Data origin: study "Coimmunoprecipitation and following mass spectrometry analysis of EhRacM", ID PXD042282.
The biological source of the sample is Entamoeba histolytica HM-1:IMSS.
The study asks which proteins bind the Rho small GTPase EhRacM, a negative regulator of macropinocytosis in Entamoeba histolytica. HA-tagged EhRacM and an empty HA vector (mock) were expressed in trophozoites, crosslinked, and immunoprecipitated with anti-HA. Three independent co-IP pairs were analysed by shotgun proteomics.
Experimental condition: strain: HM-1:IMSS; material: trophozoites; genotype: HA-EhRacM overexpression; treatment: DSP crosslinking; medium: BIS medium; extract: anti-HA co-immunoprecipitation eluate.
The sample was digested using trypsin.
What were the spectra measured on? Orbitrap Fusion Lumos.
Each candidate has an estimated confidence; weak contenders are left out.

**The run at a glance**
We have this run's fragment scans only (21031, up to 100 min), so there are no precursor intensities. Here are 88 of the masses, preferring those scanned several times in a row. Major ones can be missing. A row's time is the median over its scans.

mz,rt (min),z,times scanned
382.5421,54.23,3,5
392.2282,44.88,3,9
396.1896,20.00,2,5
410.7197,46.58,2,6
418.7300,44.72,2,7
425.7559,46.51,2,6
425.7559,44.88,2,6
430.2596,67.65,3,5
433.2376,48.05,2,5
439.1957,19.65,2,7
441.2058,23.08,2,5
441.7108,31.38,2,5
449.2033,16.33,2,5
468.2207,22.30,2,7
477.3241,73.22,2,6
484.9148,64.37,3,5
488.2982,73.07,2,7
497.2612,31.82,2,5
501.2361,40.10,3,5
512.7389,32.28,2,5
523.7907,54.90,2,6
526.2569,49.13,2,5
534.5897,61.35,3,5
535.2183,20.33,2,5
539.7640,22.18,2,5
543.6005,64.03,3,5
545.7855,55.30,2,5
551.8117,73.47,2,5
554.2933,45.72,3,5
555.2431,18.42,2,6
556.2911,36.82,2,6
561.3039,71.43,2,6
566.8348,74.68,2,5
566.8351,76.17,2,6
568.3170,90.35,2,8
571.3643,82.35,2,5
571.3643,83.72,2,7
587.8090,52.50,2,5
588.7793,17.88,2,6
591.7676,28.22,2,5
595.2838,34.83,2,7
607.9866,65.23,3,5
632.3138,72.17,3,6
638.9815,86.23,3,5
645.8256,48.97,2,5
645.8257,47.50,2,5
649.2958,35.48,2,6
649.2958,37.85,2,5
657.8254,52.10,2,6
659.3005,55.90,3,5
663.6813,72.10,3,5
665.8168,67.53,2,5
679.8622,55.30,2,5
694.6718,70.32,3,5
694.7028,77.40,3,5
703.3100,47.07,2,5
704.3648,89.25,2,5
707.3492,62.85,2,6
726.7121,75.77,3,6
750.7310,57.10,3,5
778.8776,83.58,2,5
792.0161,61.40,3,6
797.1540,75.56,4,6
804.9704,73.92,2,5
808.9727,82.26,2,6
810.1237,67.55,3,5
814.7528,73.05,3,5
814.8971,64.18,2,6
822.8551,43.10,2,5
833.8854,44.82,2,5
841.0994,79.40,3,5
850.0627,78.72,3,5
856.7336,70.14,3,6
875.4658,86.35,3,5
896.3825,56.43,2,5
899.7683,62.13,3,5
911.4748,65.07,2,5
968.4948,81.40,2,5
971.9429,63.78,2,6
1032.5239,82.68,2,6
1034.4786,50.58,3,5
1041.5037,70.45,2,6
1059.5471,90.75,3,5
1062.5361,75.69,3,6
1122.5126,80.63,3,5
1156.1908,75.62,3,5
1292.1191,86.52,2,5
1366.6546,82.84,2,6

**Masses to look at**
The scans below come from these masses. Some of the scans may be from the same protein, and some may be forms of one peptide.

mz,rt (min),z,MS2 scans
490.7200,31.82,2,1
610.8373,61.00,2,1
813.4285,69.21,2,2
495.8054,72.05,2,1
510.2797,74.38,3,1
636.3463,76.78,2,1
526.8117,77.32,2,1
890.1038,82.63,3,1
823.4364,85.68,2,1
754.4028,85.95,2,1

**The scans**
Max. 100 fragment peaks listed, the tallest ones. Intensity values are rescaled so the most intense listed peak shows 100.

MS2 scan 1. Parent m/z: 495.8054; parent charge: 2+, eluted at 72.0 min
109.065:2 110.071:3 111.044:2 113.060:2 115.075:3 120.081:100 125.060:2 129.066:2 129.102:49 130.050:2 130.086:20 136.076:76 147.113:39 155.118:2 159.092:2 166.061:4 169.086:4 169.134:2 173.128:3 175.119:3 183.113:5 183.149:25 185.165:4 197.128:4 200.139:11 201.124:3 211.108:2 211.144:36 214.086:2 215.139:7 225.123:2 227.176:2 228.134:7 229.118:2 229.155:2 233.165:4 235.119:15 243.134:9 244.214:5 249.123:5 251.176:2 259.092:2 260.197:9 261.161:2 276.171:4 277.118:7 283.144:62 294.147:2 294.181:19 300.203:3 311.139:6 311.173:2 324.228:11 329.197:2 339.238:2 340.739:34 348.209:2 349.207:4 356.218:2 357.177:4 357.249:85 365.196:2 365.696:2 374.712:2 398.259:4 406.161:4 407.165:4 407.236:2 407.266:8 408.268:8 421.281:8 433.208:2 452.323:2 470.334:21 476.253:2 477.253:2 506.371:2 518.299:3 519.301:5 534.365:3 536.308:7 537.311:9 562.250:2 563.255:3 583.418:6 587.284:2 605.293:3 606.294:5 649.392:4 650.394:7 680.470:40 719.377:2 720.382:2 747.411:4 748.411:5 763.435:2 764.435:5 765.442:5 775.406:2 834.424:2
Possible sequences:
#1 FYPIIPLK	95%
From: Uncharacterized protein (EHI_007010, C4M0H4)
Fragment assignments:
m/z 147.11: y1
m/z 260.20: y2
m/z 357.25: y3
m/z 470.33: y4
m/z 583.42: y5
m/z 680.47: y6
m/z 340.74: y6²⁺
m/z 311.14: b2
m/z 129.10: y1-H2O
m/z 130.09: y1-NH3
m/z 339.24: y3-H2O
m/z 452.32: y4-H2O
m/z 283.14: a2
m/z 183.15: int. PI-CO
m/z 211.14: int. PI
m/z 227.18: int. II
m/z 324.23: int. PII
m/z 421.28: int. PIIP
m/z 534.37: int. PIIPL
m/z 120.08: imm F
m/z 136.08: imm Y
Further peaks fit a co-eluting peptide: AKFEELNLELFK (3+, m/z 494.27): b2 200.14, y2 294.18, y3 407.27, b4 476.25, y4 536.31, b5 605.29, y5 649.39, y6 763.44

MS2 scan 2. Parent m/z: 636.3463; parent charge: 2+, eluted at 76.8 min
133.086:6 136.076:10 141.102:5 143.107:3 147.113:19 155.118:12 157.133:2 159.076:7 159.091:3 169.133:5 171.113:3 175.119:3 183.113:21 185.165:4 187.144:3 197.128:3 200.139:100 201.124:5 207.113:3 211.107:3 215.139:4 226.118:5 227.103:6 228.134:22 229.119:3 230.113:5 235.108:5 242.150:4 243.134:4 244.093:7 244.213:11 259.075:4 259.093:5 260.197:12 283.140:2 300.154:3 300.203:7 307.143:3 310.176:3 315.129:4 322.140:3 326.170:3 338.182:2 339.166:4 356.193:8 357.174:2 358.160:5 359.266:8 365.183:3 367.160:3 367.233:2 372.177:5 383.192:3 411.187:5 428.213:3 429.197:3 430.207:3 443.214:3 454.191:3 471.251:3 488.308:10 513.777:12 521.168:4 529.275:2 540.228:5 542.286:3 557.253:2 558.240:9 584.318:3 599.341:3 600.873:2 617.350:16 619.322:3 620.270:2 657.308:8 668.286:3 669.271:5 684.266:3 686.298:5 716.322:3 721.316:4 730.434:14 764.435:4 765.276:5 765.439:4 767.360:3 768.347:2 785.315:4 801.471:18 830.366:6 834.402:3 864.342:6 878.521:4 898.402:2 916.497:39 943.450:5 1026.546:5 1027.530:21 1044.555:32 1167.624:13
Possible sequences:
#1 NLQDALEEVIK	99%
From: Uncharacterized protein (EHI_007010, C4M0H4)
Fragment assignments:
m/z 147.11: y1
m/z 260.20: y2
m/z 359.27: y3
m/z 488.31: y4
m/z 617.35: y5
m/z 730.43: y6
m/z 801.47: y7
m/z 916.50: y8
m/z 1044.56: y9
m/z 228.13: b2
m/z 356.19: b3
m/z 599.34: y5-H2O
m/z 1026.55: y9-H2O
m/z 1027.53: y9-NH3
m/z 513.78: y9-H2O²⁺
m/z 211.11: b2-NH3
m/z 338.18: b3-H2O
m/z 339.17: b3-NH3
m/z 454.19: b4-NH3
m/z 767.36: b7-NH3
m/z 200.14: a2
m/z 201.12: int. EV-CO
m/z 215.14: int. LE-CO
m/z 229.12: int. EV
m/z 242.15: int. LQ
m/z 243.13: int. LE
m/z 244.09: int. QD
m/z 259.09: int. EE
m/z 300.15: int. DAL
m/z 315.13: int. QDA
m/z 357.17: int. LQD
m/z 358.16: int. EEV
m/z 372.18: int. LEE
m/z 428.21: int. LQDA
m/z 429.20: int. DALE
m/z 443.21: int. ALEE

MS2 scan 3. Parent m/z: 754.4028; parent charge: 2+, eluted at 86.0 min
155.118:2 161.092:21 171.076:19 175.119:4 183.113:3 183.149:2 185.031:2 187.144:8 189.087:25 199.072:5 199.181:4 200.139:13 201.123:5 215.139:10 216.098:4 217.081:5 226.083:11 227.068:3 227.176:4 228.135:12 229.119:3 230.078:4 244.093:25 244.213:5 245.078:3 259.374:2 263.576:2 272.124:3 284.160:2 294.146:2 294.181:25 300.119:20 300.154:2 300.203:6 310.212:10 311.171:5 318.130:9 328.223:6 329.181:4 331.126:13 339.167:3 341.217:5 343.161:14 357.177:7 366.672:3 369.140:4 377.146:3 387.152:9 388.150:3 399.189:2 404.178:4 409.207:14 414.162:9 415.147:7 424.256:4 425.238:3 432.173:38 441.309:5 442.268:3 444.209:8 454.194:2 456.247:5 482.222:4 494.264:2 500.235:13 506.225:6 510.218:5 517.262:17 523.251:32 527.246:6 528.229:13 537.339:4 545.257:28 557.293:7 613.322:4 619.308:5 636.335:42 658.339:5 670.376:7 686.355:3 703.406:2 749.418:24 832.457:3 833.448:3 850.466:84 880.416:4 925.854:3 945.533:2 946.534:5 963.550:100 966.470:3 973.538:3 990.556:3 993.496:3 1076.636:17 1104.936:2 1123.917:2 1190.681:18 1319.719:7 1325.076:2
Possible sequences:
#1 TSENIITILNDFK	99%
From: Uncharacterized protein (EHI_007010, C4M0H4)
Fragment assignments:
m/z 294.18: y2
m/z 409.21: y3
m/z 523.25: y4
m/z 636.34: y5
m/z 749.42: y6
m/z 850.47: y7
m/z 963.55: y8
m/z 1076.64: y9
m/z 1190.68: y10
m/z 1319.72: y11
m/z 189.09: b2
m/z 318.13: b3
m/z 432.17: b4
m/z 545.26: b5
m/z 658.34: b6
m/z 506.23: y4-NH3
m/z 619.31: y5-NH3
m/z 832.46: y7-H2O
m/z 945.53: y8-H2O
m/z 171.08: b2-H2O
m/z 300.12: b3-H2O
m/z 414.16: b4-H2O
m/z 415.15: b4-NH3
m/z 527.25: b5-H2O
m/z 528.23: b5-NH3
m/z 161.09: a2
m/z 404.18: a4
m/z 517.26: a5
m/z 187.14: int. IT-CO
m/z 199.07: int. SE-H2O
m/z 199.18: int. II-CO
m/z 200.14: int. NI-CO
m/z 215.14: int. IT
m/z 216.10: int. EN-CO
m/z 217.08: int. SE
m/z 226.08: int. EN-H2O
m/z 227.18: int. II
m/z 228.14: int. NI
m/z 230.08: int. ND
m/z 244.09: int. EN
m/z 310.21: int. IIT-H2O
m/z 328.22: int. IIT
m/z 331.13: int. SEN
m/z 339.17: int. ENI-H2O
m/z 341.22: int. NII
m/z 343.16: int. LND
m/z 357.18: int. ENI
m/z 377.15: int. NDF
m/z 441.31: int. IITI
m/z 442.27: int. NIIT
m/z 444.21: int. SENI
m/z 456.25: int. ILND

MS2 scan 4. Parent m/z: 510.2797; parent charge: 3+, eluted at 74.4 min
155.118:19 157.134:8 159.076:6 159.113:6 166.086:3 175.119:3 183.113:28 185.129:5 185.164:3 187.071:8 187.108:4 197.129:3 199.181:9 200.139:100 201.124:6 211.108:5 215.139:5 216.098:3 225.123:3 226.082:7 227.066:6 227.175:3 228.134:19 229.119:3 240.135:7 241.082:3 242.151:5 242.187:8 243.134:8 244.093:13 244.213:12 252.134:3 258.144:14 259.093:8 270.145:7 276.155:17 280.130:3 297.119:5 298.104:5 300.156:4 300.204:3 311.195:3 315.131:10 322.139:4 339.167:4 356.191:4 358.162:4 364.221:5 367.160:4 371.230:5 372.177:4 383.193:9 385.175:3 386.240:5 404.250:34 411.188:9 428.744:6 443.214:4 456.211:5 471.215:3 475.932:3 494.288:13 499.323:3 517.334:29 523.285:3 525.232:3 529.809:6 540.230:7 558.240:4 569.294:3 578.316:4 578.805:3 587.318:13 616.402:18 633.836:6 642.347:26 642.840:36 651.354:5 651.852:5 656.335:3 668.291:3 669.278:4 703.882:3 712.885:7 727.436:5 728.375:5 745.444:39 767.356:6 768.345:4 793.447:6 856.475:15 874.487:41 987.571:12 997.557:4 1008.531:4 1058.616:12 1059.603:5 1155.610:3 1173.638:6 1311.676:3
Against scan 2, the neutral mass is about 257.14 Da heavier. Recurring here: scan 2's b2 and b3. Moved by the same mass: that scan's y1 to 404.25 (y3 here), y2 to 517.33 (y4 here), y3 to 616.40 (y5 here), y4 to 745.44 (y6 here), y5 to 874.49 (y7 here).
Possible sequences:
#1 NLQDALEEVIKEK	99%
From: Uncharacterized protein (EHI_007010, C4M0H4)
Fragment assignments:
m/z 276.16: y2
m/z 404.25: y3
m/z 517.33: y4
m/z 616.40: y5
m/z 745.44: y6
m/z 874.49: y7
m/z 987.57: y8
m/z 494.29: y8²⁺
m/z 1058.62: y9
m/z 529.81: y9²⁺
m/z 1173.64: y10
m/z 587.32: y10²⁺
m/z 651.35: y11²⁺
m/z 228.13: b2
m/z 356.19: b3
m/z 471.22: b4
m/z 258.14: y2-H2O
m/z 386.24: y3-H2O
m/z 499.32: y4-H2O
m/z 727.44: y6-H2O
m/z 364.22: y6-H2O²⁺
m/z 856.48: y7-H2O
m/z 428.74: y7-H2O²⁺
m/z 578.32: y10-H2O²⁺
m/z 578.81: y10-NH3²⁺
m/z 642.35: y11-H2O²⁺
m/z 642.84: y11-NH3²⁺
m/z 211.11: b2-NH3
m/z 339.17: b3-NH3
m/z 525.23: b5-NH3
m/z 767.36: b7-NH3
m/z 200.14: a2
m/z 157.13: int. AL-CO
m/z 159.08: int. DA-CO
m/z 185.13: int. AL
m/z 187.07: int. DA
m/z 201.12: int. EV-CO
m/z 215.14: int. LE-CO
m/z 216.10: int. QD-CO
m/z 225.12: int. LE-H2O
m/z 229.12: int. EV
m/z 241.08: int. EE-H2O
m/z 242.15: int. LQ
m/z 242.19: int. IK
m/z 243.13: int. LE
m/z 244.09: int. QD
m/z 259.09: int. EE
m/z 300.16: int. DAL
m/z 315.13: int. QDA
m/z 358.16: int. EEV
m/z 371.23: int. IKE
m/z 372.18: int. LEE
m/z 443.21: int. ALEE
m/z 651.85: y11²⁺ 13C

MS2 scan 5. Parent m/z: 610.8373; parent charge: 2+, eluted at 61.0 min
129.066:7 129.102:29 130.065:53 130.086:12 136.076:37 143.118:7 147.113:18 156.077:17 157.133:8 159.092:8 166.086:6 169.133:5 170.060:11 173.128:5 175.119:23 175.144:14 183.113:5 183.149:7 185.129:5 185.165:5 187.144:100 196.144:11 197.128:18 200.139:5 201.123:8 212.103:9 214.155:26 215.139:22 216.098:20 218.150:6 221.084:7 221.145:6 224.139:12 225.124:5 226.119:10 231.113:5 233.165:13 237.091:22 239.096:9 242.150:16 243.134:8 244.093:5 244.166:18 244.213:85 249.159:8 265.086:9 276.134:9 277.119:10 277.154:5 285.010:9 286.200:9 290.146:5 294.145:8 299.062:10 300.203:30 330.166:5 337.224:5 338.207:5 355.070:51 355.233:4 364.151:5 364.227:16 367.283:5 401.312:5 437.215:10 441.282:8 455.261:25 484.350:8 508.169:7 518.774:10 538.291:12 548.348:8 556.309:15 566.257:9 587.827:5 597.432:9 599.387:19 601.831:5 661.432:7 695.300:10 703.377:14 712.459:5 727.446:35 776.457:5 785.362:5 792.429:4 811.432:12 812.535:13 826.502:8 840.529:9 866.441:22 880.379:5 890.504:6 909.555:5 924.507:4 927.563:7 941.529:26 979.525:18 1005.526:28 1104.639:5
Possible sequences:
#1 QLIYFTPNPK	99%
From: Uncharacterized protein (EHI_007010, C4M0H4)
Fragment assignments:
m/z 147.11: y1
m/z 244.17: y2
m/z 455.26: y4
m/z 556.31: y5
m/z 703.38: y6
m/z 866.44: y7
m/z 979.53: y8
m/z 242.15: b2
m/z 355.23: b3
m/z 129.10: y1-H2O
m/z 130.09: y1-NH3
m/z 224.14: b2-H2O
m/z 225.12: b2-NH3
m/z 337.22: b3-H2O
m/z 338.21: b3-NH3
m/z 214.16: a2
m/z 601.83: precursor-H2O²⁺
m/z 136.08: imm Y

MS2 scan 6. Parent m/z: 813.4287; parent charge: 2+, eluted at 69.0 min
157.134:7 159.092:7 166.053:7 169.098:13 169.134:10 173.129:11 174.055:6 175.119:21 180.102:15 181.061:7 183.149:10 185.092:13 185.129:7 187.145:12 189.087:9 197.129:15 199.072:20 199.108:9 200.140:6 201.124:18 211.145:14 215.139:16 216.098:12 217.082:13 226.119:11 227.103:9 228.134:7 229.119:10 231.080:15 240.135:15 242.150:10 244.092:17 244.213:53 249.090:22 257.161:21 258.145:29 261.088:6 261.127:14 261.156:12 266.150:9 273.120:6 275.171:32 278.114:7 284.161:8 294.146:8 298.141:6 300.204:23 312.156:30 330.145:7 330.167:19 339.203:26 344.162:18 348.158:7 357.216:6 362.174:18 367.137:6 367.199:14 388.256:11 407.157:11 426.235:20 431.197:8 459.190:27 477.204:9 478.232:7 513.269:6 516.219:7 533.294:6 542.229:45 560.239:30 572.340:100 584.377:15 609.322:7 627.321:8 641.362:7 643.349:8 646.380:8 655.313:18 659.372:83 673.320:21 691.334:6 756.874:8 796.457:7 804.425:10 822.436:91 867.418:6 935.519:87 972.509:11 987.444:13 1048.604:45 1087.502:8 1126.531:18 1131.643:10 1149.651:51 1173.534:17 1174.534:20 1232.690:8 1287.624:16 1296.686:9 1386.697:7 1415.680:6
Possible sequences:
#1 ESLM[Oxidation]TLLYSPSIQK	99%
From: Uncharacterized protein (EHI_007010, C4M0H4)
Fragment assignments:
m/z 275.17: y2
m/z 388.26: y3
m/z 572.34: y5
m/z 659.37: y6
m/z 822.44: y7
m/z 935.52: y8
m/z 1048.60: y9
m/z 1149.65: y10
m/z 1296.69: y11
m/z 217.08: b2
m/z 330.17: b3
m/z 477.20: b4
m/z 691.33: b6
m/z 804.43: b7
m/z 257.16: y2-H2O
m/z 258.15: y2-NH3
m/z 641.36: y6-H2O
m/z 1131.64: y10-H2O
m/z 1232.69: y11-CH4SO
m/z 199.07: b2-H2O
m/z 312.16: b3-H2O
m/z 459.19: b4-H2O
m/z 560.24: b5-H2O
m/z 673.32: b6-H2O
m/z 189.09: a2
m/z 173.13: int. SL-CO
m/z 185.09: int. SP
m/z 187.15: int. TL-CO
m/z 197.13: int. TL-H2O
m/z 201.12: int. SL
m/z 215.14: int. TL
m/z 231.08: int. M[Oxidation]T-H2O
m/z 242.15: int. IQ
m/z 249.09: int. M[Oxidation]T
m/z 261.13: int. LM[Oxidation]
m/z 344.16: int. LM[Oxidation]T-H2O
m/z 348.16: int. SLM[Oxidation]
m/z 362.17: int. LM[Oxidation]T
m/z 426.24: int. PSIQ

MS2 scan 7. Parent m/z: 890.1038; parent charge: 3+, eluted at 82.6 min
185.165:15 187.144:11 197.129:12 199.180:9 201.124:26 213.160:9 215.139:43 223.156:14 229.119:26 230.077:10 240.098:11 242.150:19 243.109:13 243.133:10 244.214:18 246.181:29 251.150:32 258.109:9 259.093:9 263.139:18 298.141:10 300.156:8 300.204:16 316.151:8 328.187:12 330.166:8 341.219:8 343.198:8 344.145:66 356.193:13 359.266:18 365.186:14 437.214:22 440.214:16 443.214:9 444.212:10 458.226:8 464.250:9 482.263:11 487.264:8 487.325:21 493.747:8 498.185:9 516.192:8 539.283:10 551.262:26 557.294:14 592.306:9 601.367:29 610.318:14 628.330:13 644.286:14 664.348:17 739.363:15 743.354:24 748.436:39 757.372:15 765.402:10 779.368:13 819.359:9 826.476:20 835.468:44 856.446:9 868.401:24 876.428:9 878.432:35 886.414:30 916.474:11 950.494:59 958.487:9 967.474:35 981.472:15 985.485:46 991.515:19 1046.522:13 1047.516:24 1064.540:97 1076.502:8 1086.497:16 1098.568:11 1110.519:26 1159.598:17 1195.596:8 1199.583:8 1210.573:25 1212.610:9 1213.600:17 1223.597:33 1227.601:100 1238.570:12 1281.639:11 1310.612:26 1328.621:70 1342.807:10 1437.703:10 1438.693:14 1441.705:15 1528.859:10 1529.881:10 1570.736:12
Possible sequences:
#1 ELKEQEEVLDDIYNDSFNQLVK	99%
From: Uncharacterized protein (EHI_007010, C4M0H4)
Fragment assignments:
m/z 246.18: y2
m/z 359.27: y3
m/z 487.33: y4
m/z 601.37: y5
m/z 748.44: y6
m/z 835.47: y7
m/z 950.49: y8
m/z 1064.54: y9
m/z 1227.60: y10
m/z 1570.74: y13
m/z 243.13: b2
m/z 628.33: b5
m/z 757.37: b6
m/z 886.41: b7
m/z 985.49: b8
m/z 1098.57: b9
m/z 1213.60: b10
m/z 1328.62: b11
m/z 1441.71: b12
m/z 1046.52: y9-H2O
m/z 1047.52: y9-NH3
m/z 1210.57: y10-NH3
m/z 1437.70: y12-H2O
m/z 1438.69: y12-NH3
m/z 1076.50: y18-NH3²⁺
m/z 482.26: b4-H2O
m/z 610.32: b5-H2O
m/z 739.36: b6-H2O
m/z 868.40: b7-H2O
m/z 967.47: b8-H2O
m/z 1310.61: b11-H2O
m/z 215.14: a2
m/z 185.17: int. VL-CO
m/z 201.12: int. EV-CO
m/z 213.16: int. VL
m/z 229.12: int. EV
m/z 230.08: int. ND
m/z 240.10: int. EQ-H2O
m/z 243.11: int. NQ
m/z 258.11: int. EQ
m/z 259.09: int. EE
m/z 328.19: int. VLD
m/z 341.22: int. QLV
m/z 344.15: int. LDD
m/z 356.19: int. NQL
m/z 443.21: int. VLDD
m/z 516.19: int. EQEE
Further peaks fit a co-eluting peptide: GALTDVLEESTLWM[Oxidation]AK (2+, m/z 890.45): b3 242.15, b4 343.20, y3 365.19, b5 458.23, y4 551.26, b6 557.29, y5 664.35, y6 765.40, y8 981.47, y9 1110.52, y10 1223.60

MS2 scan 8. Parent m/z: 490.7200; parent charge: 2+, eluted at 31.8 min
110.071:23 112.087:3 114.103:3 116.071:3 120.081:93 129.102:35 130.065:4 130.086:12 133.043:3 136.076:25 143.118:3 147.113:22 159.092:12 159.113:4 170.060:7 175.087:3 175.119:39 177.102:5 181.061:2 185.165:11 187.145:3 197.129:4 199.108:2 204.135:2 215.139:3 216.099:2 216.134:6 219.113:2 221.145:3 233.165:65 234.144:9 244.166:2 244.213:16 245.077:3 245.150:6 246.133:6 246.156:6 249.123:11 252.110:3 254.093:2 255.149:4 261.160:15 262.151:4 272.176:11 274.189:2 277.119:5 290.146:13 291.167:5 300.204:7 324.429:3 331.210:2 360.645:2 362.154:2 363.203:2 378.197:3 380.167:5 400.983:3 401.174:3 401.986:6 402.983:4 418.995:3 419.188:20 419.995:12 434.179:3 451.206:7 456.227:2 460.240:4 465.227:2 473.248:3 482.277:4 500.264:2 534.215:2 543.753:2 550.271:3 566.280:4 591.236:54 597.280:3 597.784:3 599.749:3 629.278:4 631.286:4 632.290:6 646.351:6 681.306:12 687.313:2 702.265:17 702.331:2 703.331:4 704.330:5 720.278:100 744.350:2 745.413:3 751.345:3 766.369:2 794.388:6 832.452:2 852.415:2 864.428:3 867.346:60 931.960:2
Possible sequences:
#1 IFEGDEDR	99%
From: Uncharacterized protein (EHI_007010, C4M0H4)
Fragment assignments:
m/z 175.12: y1
m/z 290.15: y2
m/z 419.19: y3
m/z 534.22: y4
m/z 591.24: y5
m/z 720.28: y6
m/z 360.65: y6²⁺
m/z 867.35: y7
m/z 434.18: y7²⁺
m/z 261.16: b2
m/z 401.17: y3-H2O
m/z 702.27: y6-H2O
m/z 233.17: a2
m/z 245.08: int. DE
m/z 249.12: int. FE-CO
m/z 277.12: int. FE
m/z 112.09: imm R-NH3
m/z 120.08: imm F
Further peaks fit a co-eluting peptide: WIDSTSSGK (2+, m/z 490.74): y1 147.11, y2 204.14, y3 291.17, y4 378.20, y6 566.28, y7 681.31, y8 794.39

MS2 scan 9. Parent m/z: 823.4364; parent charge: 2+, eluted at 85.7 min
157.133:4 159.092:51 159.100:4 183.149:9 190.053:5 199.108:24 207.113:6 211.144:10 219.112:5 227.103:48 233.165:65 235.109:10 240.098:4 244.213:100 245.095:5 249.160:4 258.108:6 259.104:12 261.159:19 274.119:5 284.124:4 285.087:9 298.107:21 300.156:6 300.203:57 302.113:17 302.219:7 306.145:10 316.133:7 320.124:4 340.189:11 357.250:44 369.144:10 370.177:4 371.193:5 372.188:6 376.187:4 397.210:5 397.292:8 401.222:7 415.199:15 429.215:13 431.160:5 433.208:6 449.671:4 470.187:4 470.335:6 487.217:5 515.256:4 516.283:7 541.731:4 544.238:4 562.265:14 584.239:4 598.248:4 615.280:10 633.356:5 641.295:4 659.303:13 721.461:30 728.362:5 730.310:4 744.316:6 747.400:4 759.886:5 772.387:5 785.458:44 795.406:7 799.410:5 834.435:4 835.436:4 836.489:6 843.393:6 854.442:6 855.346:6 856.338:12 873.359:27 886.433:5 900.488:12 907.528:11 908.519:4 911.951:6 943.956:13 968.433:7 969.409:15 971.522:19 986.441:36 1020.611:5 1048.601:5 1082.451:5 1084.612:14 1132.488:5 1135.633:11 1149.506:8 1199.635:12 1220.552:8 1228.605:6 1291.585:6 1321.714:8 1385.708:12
Possible sequences:
#1 FIWDLADPM[Oxidation]ALPIK	99%
From: Uncharacterized protein (EHI_007010, C4M0H4)
Fragment assignments:
m/z 357.25: y3
m/z 470.34: y4
m/z 785.46: y7
m/z 900.49: y8
m/z 971.52: y9
m/z 1084.61: y10
m/z 1199.64: y11
m/z 1385.71: y12
m/z 261.16: b2
m/z 562.27: b4
m/z 721.46: y7-CH4SO
m/z 836.49: y8-CH4SO
m/z 907.53: y9-CH4SO
m/z 1020.61: y10-CH4SO
m/z 1135.63: y11-CH4SO
m/z 1321.71: y12-CH4SO
m/z 843.39: b7-H2O
m/z 233.17: a2
m/z 284.12: int. ADP
m/z 300.16: int. DLA
m/z 316.13: int. PM[Oxidation]A
m/z 397.21: int. LADP
m/z 415.20: int. IWD
m/z 429.22: int. PM[Oxidation]AL
m/z 431.16: int. ADPM[Oxidation]
m/z 159.09: imm W

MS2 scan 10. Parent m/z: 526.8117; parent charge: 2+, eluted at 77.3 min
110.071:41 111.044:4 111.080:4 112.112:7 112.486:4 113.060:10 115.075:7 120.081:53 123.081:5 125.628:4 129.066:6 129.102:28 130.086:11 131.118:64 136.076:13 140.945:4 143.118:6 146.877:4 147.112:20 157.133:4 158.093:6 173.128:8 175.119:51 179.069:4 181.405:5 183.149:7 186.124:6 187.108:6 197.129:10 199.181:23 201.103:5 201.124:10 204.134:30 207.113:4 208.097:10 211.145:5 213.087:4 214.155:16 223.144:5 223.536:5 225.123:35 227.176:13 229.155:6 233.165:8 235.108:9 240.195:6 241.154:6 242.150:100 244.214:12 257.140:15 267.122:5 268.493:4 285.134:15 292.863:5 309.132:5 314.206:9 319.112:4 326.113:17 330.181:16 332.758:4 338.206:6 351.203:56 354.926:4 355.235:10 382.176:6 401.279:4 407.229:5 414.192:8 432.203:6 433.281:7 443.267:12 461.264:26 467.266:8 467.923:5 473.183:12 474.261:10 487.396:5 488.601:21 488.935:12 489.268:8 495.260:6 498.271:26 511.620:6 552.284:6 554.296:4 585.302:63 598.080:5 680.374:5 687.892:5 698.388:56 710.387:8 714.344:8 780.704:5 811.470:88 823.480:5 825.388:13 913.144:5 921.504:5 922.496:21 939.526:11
Possible sequences:
#1 IQIISFFGK	99%
From: Uncharacterized protein (EHI_007010, C4M0H4)
Fragment assignments:
m/z 147.11: y1
m/z 204.13: y2
m/z 351.20: y3
m/z 498.27: y4
m/z 585.30: y5
m/z 698.39: y6
m/z 811.47: y7
m/z 939.53: y8
m/z 242.15: b2
m/z 355.24: b3
m/z 129.10: y1-H2O
m/z 130.09: y1-NH3
m/z 186.12: y2-H2O
m/z 187.11: y2-NH3
m/z 680.37: y6-H2O
m/z 922.50: y8-NH3
m/z 461.26: y8-H2O²⁺
m/z 225.12: b2-NH3
m/z 338.21: b3-NH3
m/z 214.16: a2
m/z 173.13: int. IS-CO
m/z 199.18: int. II-CO
m/z 201.12: int. IS
m/z 207.11: int. SF-CO
m/z 227.18: int. II
m/z 235.11: int. SF
m/z 314.21: int. IIS
m/z 382.18: int. SFF
m/z 495.26: int. ISFF
m/z 120.08: imm F

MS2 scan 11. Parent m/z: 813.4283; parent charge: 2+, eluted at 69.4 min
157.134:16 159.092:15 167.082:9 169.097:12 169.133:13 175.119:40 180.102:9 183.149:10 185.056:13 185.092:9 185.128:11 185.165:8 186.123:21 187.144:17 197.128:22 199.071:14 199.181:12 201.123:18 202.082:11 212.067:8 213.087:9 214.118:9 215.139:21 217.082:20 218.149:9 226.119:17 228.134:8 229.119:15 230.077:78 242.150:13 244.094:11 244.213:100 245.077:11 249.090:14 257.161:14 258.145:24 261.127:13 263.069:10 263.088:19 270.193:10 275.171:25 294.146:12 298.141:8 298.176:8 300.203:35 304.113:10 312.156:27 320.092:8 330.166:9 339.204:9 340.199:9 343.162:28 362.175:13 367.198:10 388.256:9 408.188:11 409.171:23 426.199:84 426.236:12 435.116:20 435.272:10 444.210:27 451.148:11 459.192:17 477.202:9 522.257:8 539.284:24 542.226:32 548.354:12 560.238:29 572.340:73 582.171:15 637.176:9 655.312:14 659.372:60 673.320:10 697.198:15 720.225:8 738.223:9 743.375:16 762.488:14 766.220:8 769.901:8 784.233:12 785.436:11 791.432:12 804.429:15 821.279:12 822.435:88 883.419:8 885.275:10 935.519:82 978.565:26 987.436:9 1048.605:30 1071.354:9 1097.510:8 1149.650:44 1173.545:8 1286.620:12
The same precursor as scan 6 and at about the same time. The peaks in common include that scan's y2, y3, y5, y6, y7, y8, y9 and y10.
Possible sequences:
#1 ESLM[Oxidation]TLLYSPSIQK	99%
From: Uncharacterized protein (EHI_007010, C4M0H4)
Fragment assignments:
m/z 275.17: y2
m/z 388.26: y3
m/z 572.34: y5
m/z 659.37: y6
m/z 822.44: y7
m/z 935.52: y8
m/z 1048.61: y9
m/z 1149.65: y10
m/z 217.08: b2
m/z 330.17: b3
m/z 477.20: b4
m/z 257.16: y2-H2O
m/z 258.15: y2-NH3
m/z 199.07: b2-H2O
m/z 312.16: b3-H2O
m/z 459.19: b4-H2O
m/z 560.24: b5-H2O
m/z 673.32: b6-H2O
m/z 298.18: int. PSI
m/z 362.18: int. LM[Oxidation]T
m/z 426.24: int. PSIQ

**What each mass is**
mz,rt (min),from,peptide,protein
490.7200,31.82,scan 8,IFEGDEDR,Uncharacterized protein (C4M0H4)
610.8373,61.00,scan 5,QLIYFTPNPK,Uncharacterized protein (C4M0H4)
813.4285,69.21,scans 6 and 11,ESLM[Oxidation]TLLYSPSIQK,Uncharacterized protein (C4M0H4)
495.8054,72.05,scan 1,FYPIIPLK,Uncharacterized protein (C4M0H4)
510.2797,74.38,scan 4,NLQDALEEVIKEK,Uncharacterized protein (C4M0H4)
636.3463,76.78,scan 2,NLQDALEEVIK,Uncharacterized protein (C4M0H4)
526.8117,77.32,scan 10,IQIISFFGK,Uncharacterized protein (C4M0H4)
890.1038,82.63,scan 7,ELKEQEEVLDDIYNDSFNQLVK,Uncharacterized protein (C4M0H4)
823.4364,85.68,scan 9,FIWDLADPM[Oxidation]ALPIK,Uncharacterized protein (C4M0H4)
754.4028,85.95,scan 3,TSENIITILNDFK,Uncharacterized protein (C4M0H4)

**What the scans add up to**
- Scans 1, 2, 3, 4, 5, 6, 7, 8, 9, 10 and 11: 10 peptides of Uncharacterized protein (EHI_007010, C4M0H4). These scans cover residues 185-193, 309-318, 374-386, 441-453, 770-791, 809-822, 874-887, 899-906 and 1109-1116 of its 1235 residues.